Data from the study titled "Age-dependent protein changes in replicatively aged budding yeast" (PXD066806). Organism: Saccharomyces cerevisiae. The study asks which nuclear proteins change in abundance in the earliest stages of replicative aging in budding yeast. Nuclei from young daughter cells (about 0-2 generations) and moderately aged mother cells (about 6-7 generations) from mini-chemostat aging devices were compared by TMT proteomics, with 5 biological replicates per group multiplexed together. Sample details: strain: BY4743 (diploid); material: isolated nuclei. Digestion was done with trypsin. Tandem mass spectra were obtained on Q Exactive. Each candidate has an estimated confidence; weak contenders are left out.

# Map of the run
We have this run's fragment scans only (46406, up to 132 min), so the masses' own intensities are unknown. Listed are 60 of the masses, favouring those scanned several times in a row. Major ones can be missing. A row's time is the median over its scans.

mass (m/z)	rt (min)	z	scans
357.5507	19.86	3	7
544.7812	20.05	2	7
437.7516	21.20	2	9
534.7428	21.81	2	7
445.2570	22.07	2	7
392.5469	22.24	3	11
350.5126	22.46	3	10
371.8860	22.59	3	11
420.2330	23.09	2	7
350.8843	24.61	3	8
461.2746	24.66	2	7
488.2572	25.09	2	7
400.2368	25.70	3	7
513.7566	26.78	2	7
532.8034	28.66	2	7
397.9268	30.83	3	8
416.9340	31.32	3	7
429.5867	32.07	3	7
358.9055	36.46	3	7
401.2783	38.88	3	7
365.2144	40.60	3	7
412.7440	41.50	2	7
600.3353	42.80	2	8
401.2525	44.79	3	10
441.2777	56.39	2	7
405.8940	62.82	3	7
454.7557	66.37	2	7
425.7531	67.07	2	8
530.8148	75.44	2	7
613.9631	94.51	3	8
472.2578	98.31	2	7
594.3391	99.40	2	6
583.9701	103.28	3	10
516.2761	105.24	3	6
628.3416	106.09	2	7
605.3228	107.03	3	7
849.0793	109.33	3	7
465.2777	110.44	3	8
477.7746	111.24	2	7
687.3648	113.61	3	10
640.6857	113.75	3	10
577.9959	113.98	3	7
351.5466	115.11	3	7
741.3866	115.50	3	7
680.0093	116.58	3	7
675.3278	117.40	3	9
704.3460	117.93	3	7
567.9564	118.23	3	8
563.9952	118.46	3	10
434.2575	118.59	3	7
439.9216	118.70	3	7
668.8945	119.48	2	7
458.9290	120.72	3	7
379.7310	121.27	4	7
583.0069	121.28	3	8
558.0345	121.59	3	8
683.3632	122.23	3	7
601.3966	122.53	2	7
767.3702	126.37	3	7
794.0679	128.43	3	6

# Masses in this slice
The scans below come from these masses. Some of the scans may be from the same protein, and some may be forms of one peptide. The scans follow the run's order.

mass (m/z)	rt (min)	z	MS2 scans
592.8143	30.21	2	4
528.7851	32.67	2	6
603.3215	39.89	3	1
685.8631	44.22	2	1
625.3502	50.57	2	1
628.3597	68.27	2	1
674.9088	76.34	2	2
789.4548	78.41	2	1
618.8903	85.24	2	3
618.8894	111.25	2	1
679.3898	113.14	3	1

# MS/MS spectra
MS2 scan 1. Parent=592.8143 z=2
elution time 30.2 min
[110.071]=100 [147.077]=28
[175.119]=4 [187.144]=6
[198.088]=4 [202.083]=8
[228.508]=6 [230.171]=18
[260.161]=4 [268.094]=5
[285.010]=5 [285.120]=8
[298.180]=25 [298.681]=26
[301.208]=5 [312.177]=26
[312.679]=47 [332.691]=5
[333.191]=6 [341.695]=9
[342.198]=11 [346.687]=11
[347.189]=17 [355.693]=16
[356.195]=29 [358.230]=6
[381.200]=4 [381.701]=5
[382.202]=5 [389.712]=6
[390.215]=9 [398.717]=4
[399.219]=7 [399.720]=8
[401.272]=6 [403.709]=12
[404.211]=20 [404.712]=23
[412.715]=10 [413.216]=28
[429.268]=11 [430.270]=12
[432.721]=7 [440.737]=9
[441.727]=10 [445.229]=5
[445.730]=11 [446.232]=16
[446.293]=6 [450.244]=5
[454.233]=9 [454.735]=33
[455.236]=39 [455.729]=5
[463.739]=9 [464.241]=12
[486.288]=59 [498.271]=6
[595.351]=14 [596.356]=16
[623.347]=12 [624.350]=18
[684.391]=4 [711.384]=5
Putative IDs: {"[TMT6plex]-AGAGHSNTLQ": "very strong"}
Source protein: Pyruvate kinase 1 (CDC19, P00549)
Explained peaks: 110.071 -> immonium H | 486.288 -> b(4) | 147.077 -> y(1) | 312.177 -> b(5)^2 | 230.171 -> tag ion | 355.693 -> b(6)^2 | 595.351 -> a(5) | 403.709 -> b(7)-H2O^2 | 623.347 -> b(5) | 346.687 -> b(6)-H2O^2 | 429.268 -> b(3) | 412.715 -> b(7)^2 | 454.233 -> b(8)-H2O^2 | 358.230 -> b(2) | 401.272 -> a(3) | 301.208 -> b(1) | 260.161 -> y(2)

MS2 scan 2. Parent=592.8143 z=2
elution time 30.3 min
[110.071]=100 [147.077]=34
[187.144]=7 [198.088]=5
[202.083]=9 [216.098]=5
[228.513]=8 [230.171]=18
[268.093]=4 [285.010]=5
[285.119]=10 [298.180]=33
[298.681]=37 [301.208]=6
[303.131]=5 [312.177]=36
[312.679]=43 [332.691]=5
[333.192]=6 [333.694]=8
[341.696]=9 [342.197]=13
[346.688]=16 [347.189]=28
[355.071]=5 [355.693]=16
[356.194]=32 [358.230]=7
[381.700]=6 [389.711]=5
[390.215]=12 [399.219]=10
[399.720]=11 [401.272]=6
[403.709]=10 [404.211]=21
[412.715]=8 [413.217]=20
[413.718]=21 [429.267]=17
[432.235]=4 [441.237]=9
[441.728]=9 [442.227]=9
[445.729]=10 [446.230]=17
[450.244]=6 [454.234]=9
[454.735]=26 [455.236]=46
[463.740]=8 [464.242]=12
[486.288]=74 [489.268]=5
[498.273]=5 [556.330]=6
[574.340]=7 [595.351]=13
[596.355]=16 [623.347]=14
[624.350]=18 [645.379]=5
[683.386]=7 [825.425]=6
Same precursor as scan 1 and at about the same time. Shared peaks include that scan's b(2), b(3), b(4), b(5), b(5)^2, b(6)^2, b(7)^2 and y(1).
Putative IDs: {"[TMT6plex]-AGAGHSNTLQ": "very strong"}
Source protein: Pyruvate kinase 1 (CDC19, P00549)
Explained peaks: 110.071 -> immonium H | 486.288 -> b(4) | 312.177 -> b(5)^2 | 147.077 -> y(1) | 230.171 -> tag ion | 429.267 -> b(3) | 355.693 -> b(6)^2 | 346.688 -> b(6)-H2O^2 | 623.347 -> b(5) | 595.351 -> a(5) | 285.119 -> int SNT-H2O | 403.709 -> b(7)-H2O^2 | 454.234 -> b(8)-H2O^2 | 412.715 -> b(7)^2 | 358.230 -> b(2) | 301.208 -> b(1) | 401.272 -> a(3) | 303.131 -> int SNT

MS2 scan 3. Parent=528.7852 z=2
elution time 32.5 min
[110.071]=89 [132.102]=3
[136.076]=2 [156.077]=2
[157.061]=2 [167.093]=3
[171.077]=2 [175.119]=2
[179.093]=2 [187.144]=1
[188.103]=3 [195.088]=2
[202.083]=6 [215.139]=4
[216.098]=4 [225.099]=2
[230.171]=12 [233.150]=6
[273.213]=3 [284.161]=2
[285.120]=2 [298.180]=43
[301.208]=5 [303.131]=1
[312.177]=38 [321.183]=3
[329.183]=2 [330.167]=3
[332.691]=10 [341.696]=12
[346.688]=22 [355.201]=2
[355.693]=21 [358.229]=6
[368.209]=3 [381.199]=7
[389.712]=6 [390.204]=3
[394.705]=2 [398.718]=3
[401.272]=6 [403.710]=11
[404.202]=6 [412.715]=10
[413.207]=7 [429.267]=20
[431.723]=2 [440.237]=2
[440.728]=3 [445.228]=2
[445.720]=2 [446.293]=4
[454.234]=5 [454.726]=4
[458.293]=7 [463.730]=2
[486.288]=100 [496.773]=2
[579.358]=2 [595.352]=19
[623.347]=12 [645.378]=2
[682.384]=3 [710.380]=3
Compared with scan 1, this peptide measures about 128.06 Da lighter. The peaks in common include scan 1's b(1), b(2), b(3), b(4), b(5), b(5)^2, b(6)^2 and b(7)^2. Moved by the same mass: that scan's y(2) to 132.102 (y(1) here).
Putative IDs: {"[TMT6plex]-AGAGHSNTL": "very strong"}
Source protein: Pyruvate kinase 1 (CDC19, P00549)
Explained peaks: 486.288 -> b(4) | 110.071 -> immonium H | 312.177 -> b(5)^2 | 346.688 -> b(6)-H2O^2 | 355.693 -> b(6)^2 | 429.267 -> b(3) | 595.352 -> a(5) | 623.347 -> b(5) | 230.171 -> tag ion | 403.710 -> b(7)-H2O^2 | 412.715 -> b(7)^2 | 458.293 -> a(4) | 401.272 -> a(3) | 233.150 -> y(2) | 202.083 -> int SN | 404.202 -> b(7)-NH3^2 | 358.229 -> b(2) | 301.208 -> b(1) | 454.234 -> b(8)-H2O^2 | 454.726 -> b(8)-NH3^2 | 215.139 -> y(2)-H2O | 216.098 -> int NT | 682.384 -> a(6) | 188.103 -> int NT-CO | 273.213 -> a(1) | 167.093 -> int GH-CO | 710.380 -> b(6) | 330.167 -> y(3)-NH3 | 132.102 -> y(1) | 195.088 -> int GH | 225.099 -> int HS | 285.120 -> int SNT-H2O | 329.183 -> y(3)-H2O | 303.131 -> int SNT

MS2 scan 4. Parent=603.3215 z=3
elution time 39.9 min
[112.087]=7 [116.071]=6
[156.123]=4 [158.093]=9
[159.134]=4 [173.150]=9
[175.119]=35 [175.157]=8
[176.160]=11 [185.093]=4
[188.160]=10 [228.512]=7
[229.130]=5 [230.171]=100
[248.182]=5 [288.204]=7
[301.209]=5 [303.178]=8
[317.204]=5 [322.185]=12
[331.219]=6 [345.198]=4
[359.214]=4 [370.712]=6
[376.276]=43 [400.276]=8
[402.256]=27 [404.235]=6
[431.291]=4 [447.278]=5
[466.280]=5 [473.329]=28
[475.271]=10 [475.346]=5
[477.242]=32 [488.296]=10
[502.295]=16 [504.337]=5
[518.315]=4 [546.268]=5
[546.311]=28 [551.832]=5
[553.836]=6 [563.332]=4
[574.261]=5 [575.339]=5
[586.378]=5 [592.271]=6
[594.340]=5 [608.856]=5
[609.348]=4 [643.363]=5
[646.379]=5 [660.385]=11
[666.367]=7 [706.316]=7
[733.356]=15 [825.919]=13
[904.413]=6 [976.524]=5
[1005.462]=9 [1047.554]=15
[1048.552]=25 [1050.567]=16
Putative IDs: {"[TMT6plex]-TK[TMT6plex]DAEVNN[Deamidated]GSSAR": "very strong"}
Source protein: Heat shock protein STI1 (STI1, P15705)
Explained peaks: 230.171 -> tag ion | 175.119 -> y(1) | 477.242 -> y(5) | 402.256 -> b(3)^2 | 502.295 -> b(5)^2 | 1005.462 -> y(10) | 158.093 -> y(1)-NH3 | 112.087 -> immonium R-NH3 | 706.316 -> y(7) | 666.367 -> b(8)^2 | 592.271 -> y(6) | 331.219 -> b(1) | 608.856 -> b(7)^2 | 574.261 -> y(6)-H2O | 551.832 -> b(6)^2 | 229.130 -> y(2)-NH3

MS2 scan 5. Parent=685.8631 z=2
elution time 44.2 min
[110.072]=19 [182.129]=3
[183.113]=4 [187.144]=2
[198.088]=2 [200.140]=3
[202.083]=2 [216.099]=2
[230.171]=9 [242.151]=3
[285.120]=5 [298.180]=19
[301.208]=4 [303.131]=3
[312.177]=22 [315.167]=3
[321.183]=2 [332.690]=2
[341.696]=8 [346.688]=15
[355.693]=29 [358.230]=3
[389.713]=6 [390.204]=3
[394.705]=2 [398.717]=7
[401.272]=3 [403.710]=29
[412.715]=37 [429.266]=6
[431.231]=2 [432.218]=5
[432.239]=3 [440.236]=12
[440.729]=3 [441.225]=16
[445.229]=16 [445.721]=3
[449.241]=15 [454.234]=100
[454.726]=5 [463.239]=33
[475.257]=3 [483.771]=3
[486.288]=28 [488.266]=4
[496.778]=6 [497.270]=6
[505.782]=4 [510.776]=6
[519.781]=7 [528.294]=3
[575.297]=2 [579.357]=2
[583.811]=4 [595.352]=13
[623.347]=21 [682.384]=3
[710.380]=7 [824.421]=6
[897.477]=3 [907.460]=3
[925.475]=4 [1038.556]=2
Against scan 1, the neutral mass is about 186.10 Da heavier. The peaks in common include that scan's b(1), b(2), b(3), b(4), b(5), b(6)^2 and b(7)^2.
Putative IDs: {"[TMT6plex]-AGAGHSNTLQVS": "very strong"}
Source protein: Pyruvate kinase 1 (CDC19, P00549)
Explained peaks: 454.234 -> b(8)-H2O^2 | 412.715 -> b(7)^2 | 463.239 -> b(8)^2 | 355.693 -> b(6)^2 | 403.710 -> b(7)-H2O^2 | 486.288 -> b(4) | 623.347 -> b(5) | 110.072 -> immonium H | 346.688 -> b(6)-H2O^2 | 595.352 -> a(5) | 230.171 -> tag ion | 519.781 -> b(9)^2 | 710.380 -> b(6) | 824.421 -> b(7) | 510.776 -> b(9)-H2O^2 | 429.266 -> b(3) | 454.726 -> b(8)-NH3^2 | 285.120 -> int SNT-H2O | 925.475 -> b(8) | 583.811 -> b(10)^2 | 301.208 -> b(1) | 315.167 -> y(3)-H2O | 897.477 -> a(8) | 242.151 -> int LQ | 907.460 -> b(8)-H2O | 303.131 -> int SNT | 401.272 -> a(3) | 358.230 -> b(2) | 682.384 -> a(6) | 202.083 -> int SN | 216.099 -> int NT | 198.088 -> int NT-H2O | 575.297 -> b(10)-NH3^2 | 1038.556 -> b(9)

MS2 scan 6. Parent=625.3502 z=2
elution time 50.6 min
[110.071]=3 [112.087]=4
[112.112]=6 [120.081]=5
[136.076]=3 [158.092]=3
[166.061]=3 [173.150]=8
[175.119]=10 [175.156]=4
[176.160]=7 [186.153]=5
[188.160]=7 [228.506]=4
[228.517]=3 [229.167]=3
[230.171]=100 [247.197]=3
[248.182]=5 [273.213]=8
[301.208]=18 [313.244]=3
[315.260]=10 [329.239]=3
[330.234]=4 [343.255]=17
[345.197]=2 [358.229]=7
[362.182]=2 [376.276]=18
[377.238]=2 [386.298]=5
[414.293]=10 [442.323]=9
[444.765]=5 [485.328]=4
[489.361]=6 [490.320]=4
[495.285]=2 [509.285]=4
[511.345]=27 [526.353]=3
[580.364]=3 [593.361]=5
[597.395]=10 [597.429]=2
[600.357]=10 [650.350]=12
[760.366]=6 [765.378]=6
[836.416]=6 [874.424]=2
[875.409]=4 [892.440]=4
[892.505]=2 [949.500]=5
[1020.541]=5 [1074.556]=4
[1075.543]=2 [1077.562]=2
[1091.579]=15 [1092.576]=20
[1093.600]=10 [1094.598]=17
Putative IDs: {"[TMT6plex]-AIADC[Carbamidomethyl]NK[TMT6plex]": "very strong"}
Source protein: Heat shock protein STI1 (STI1, P15705)
Explained peaks: 230.171 -> tag ion | 301.208 -> b(1) | 376.276 -> y(1) | 650.350 -> y(3) | 414.293 -> b(2) | 600.357 -> b(4) | 273.213 -> a(1) | 836.416 -> y(5) | 765.378 -> y(4) | 949.500 -> y(6) | 386.298 -> a(2) | 490.320 -> y(2) | 485.328 -> b(3) | 874.424 -> b(6)

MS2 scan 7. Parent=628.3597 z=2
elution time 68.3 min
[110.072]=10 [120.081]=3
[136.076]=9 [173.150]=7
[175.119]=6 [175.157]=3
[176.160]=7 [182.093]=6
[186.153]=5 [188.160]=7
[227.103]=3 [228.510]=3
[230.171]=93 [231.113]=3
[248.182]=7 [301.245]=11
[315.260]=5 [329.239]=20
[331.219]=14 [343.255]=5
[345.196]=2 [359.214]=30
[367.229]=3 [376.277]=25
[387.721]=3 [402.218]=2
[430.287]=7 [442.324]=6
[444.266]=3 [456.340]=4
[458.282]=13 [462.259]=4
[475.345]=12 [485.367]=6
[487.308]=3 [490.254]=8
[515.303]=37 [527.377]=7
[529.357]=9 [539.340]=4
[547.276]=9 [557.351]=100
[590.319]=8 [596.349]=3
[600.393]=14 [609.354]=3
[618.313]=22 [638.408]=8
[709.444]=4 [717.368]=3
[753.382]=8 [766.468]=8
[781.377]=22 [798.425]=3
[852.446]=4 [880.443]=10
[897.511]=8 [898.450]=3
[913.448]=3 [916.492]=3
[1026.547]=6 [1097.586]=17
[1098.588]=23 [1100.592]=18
Putative IDs: {"[TMT6plex]-EMGAYVK[TMT6plex]": "very strong"}
Source protein: Eukaryotic translation initiation factor 2 subunit alpha (SUI2, P20459)
Explained peaks: 230.171 -> tag ion | 359.214 -> b(1) | 376.277 -> y(1) | 781.377 -> b(5) | 618.313 -> b(4) | 331.219 -> a(1) | 475.345 -> y(2) | 880.443 -> b(6) | 547.276 -> b(3) | 136.076 -> immonium Y | 897.511 -> y(6) | 490.254 -> b(2) | 638.408 -> y(3) | 753.382 -> a(5) | 766.468 -> y(5) | 590.319 -> a(4) | 462.259 -> a(2) | 852.446 -> a(6) | 709.444 -> y(4)

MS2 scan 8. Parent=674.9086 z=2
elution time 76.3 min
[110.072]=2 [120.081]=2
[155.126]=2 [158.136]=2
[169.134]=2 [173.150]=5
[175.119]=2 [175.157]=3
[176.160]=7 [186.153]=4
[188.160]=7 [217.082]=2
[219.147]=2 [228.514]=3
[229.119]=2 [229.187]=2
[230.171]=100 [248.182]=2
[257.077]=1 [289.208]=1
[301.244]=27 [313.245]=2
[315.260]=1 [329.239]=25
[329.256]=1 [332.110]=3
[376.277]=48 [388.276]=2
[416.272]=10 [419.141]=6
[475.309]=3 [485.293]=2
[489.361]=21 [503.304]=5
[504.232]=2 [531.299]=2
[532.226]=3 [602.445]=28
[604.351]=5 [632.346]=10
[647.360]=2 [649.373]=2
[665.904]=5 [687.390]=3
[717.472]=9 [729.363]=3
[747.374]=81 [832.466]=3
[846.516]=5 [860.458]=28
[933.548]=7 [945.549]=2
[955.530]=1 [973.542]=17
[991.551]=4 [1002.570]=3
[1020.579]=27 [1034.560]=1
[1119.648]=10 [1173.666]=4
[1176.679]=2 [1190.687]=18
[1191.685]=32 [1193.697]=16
Putative IDs: {"[TMT6plex]-VSSEDIIK[TMT6plex]": "very strong"}
Source protein: Eukaryotic translation initiation factor 2 subunit alpha (SUI2, P20459)
Explained peaks: 230.171 -> tag ion | 747.374 -> b(5) | 376.277 -> y(1) | 602.445 -> y(3) | 860.458 -> b(6) | 301.244 -> a(1) | 1020.579 -> y(7) | 329.239 -> b(1) | 489.361 -> y(2) | 973.542 -> b(7) | 632.346 -> b(4) | 416.272 -> b(2) | 717.472 -> y(4) | 933.548 -> y(6) | 419.141 -> int SSED | 665.904 -> precursor-H2O^2 | 604.351 -> a(4) | 503.304 -> b(3) | 846.516 -> y(5) | 475.309 -> a(3) | 832.466 -> a(6) | 1002.570 -> y(7)-H2O | 729.363 -> b(5)-H2O | 332.110 -> int SED | 945.549 -> a(7) | 229.119 -> int DI | 485.293 -> b(3)-H2O | 388.276 -> a(2) | 217.082 -> int SE | 955.530 -> b(7)-H2O

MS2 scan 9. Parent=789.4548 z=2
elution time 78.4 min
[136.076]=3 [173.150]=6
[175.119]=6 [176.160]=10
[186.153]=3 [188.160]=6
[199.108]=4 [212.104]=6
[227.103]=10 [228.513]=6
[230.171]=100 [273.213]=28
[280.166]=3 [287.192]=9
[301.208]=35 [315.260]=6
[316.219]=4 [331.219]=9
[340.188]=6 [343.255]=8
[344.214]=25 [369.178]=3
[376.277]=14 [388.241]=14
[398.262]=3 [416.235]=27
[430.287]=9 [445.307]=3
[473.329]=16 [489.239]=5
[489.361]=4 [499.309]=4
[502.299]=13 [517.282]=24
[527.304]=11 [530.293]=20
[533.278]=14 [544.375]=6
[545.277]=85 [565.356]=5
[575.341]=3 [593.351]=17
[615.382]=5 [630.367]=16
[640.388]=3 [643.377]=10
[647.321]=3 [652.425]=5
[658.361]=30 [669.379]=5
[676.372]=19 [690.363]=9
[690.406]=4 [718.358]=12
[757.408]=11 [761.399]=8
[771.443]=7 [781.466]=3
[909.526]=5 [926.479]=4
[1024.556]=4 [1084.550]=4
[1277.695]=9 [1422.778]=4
Putative IDs: {"[TMT6plex]-APGVDQEYLK[TMT6plex]": "strong"}
Source protein: Chromatin-remodeling complex subunit IES6 (IES6, P32617)
Explained peaks: 230.171 -> tag ion | 301.208 -> b(1) | 273.213 -> a(1) | 376.277 -> y(1) | 1277.695 -> y(9) | 909.526 -> y(5) | 669.379 -> b(5) | 652.425 -> y(3) | 489.361 -> y(2) | 1024.556 -> y(6) | 926.479 -> b(7) | 136.076 -> immonium Y | 781.466 -> y(4) | 398.262 -> b(2)

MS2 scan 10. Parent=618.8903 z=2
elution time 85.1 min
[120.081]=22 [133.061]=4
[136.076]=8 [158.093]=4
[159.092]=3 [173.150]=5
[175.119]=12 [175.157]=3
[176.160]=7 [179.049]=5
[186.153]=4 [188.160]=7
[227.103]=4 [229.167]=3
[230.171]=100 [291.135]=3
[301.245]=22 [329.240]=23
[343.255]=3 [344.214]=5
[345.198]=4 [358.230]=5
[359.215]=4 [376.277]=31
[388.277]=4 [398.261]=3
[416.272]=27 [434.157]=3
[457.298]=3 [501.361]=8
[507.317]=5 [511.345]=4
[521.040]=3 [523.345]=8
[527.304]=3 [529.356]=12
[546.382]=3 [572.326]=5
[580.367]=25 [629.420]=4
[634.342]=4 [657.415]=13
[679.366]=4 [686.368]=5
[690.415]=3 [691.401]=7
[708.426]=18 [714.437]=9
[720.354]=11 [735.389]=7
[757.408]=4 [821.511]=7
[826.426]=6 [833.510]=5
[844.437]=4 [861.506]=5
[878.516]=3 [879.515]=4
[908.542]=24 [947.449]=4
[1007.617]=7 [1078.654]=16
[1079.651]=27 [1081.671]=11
Putative IDs: {"[TMT6plex]-VSIQGFK[TMT6plex]": "very strong"}
Source protein: Pyruvate kinase 1 (CDC19, P00549) (or a close relative)
Explained peaks: 230.171 -> tag ion | 376.277 -> y(1) | 416.272 -> b(2) | 580.367 -> y(3) | 908.542 -> y(6) | 329.240 -> b(1) | 301.245 -> a(1) | 120.081 -> immonium F | 708.426 -> y(4) | 657.415 -> b(4) | 529.356 -> b(3) | 714.437 -> b(5) | 501.361 -> a(3) | 523.345 -> y(2) | 821.511 -> y(5) | 691.401 -> y(4)-NH3 | 861.506 -> b(6) | 833.510 -> a(6) | 629.420 -> a(4) | 511.345 -> b(3)-H2O | 388.277 -> a(2) | 398.261 -> b(2)-H2O | 690.415 -> y(4)-H2O

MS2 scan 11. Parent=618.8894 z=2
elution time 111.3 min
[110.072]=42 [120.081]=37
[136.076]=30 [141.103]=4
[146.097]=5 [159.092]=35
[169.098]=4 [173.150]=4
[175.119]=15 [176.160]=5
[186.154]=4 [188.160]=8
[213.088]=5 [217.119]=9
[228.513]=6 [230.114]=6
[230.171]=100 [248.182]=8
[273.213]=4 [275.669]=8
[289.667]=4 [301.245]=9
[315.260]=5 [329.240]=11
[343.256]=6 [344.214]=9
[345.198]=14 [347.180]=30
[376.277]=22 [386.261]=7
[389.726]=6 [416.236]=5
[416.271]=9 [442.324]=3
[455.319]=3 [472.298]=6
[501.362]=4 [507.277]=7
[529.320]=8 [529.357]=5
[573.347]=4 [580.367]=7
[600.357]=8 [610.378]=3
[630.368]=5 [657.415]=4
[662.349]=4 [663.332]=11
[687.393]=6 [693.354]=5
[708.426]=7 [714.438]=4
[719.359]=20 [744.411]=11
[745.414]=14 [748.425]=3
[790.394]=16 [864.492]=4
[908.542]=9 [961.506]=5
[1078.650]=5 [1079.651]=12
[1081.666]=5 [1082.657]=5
The same precursor as scan 10, but 26 min later. Shared peaks include scan 10's b(2), b(3), b(4), b(5), y(1), y(3), y(4) and y(6).
Putative IDs: {"[TMT6plex]-VSIQGFK[TMT6plex]": "moderate"}
Source protein: Pyruvate kinase 1 (CDC19, P00549) (or a close relative), if the peptide is right
Explained peaks: 230.171 -> tag ion | 120.081 -> immonium F | 376.277 -> y(1) | 329.240 -> b(1) | 301.245 -> a(1) | 416.271 -> b(2) | 908.542 -> y(6) | 580.367 -> y(3) | 708.426 -> y(4) | 529.357 -> b(3) | 714.438 -> b(5) | 501.362 -> a(3) | 657.415 -> b(4) | 610.378 -> precursor-NH3^2

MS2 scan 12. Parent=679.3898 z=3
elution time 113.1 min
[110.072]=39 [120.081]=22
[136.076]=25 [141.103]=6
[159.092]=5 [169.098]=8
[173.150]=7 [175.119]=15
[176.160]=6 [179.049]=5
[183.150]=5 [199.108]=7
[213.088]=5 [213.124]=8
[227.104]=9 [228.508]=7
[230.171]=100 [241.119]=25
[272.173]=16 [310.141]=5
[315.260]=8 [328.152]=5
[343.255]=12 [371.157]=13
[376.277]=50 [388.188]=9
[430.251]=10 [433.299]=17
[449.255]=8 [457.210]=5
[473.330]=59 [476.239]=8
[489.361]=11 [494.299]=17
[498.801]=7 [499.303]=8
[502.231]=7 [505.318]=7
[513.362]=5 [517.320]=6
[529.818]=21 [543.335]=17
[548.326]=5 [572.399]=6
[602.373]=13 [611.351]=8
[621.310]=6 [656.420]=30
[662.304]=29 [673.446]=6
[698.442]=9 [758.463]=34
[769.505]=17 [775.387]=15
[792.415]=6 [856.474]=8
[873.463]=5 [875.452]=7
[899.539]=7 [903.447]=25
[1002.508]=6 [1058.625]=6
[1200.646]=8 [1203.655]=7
Putative IDs: {"[TMT6plex]-K[TMT6plex]AEAEAYVNPEK[TMT6plex]": "very strong"}
Source protein: Heat shock protein STI1 (STI1, P15705)
Explained peaks: 230.171 -> tag ion | 376.277 -> y(1) | 136.076 -> immonium Y | 529.818 -> b(6)^2 | 494.299 -> b(5)^2 | 769.505 -> b(3)-H2O | 602.373 -> y(3) | 611.351 -> b(7)^2 | 505.318 -> y(2) | 1058.625 -> b(6)

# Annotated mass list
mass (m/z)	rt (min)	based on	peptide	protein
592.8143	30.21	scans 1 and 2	[TMT6plex]-AGAGHSNTLQ	CDC19
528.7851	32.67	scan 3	[TMT6plex]-AGAGHSNTL	CDC19
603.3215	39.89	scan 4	[TMT6plex]-TK[TMT6plex]DAEVNN[Deamidated]GSSAR	STI1
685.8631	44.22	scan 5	[TMT6plex]-AGAGHSNTLQVS	CDC19
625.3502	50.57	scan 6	[TMT6plex]-AIADC[Carbamidomethyl]NK[TMT6plex]	STI1
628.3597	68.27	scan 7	[TMT6plex]-EMGAYVK[TMT6plex]	SUI2
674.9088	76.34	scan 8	[TMT6plex]-VSSEDIIK[TMT6plex]	SUI2
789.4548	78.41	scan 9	[TMT6plex]-APGVDQEYLK[TMT6plex]	IES6
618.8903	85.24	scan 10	[TMT6plex]-VSIQGFK[TMT6plex]	CDC19 (or a close relative)
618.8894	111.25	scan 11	[TMT6plex]-VSIQGFK[TMT6plex] (uncertain)	CDC19 (or a close relative), if the peptide is right
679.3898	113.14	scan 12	[TMT6plex]-K[TMT6plex]AEAEAYVNPEK[TMT6plex]	STI1

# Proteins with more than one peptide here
- Scans 1, 2, 3, 5 and 10: 4 peptides of Pyruvate kinase 1 (CDC19, P00549). These scans cover residues 480-498 of its 500 residues. 1 of the peptides could also come from a close relative. Scan 11 may belong here too.
- Scans 4, 6 and 12: 3 peptides of Heat shock protein STI1 (STI1, P15705). These scans cover residues 384-395, 449-455 and 492-504 of its 589 residues.
- Scans 7 and 8: 2 peptides of Eukaryotic translation initiation factor 2 subunit alpha (SUI2, P20459). These scans cover residues 29-35 and 90-97 of its 304 residues.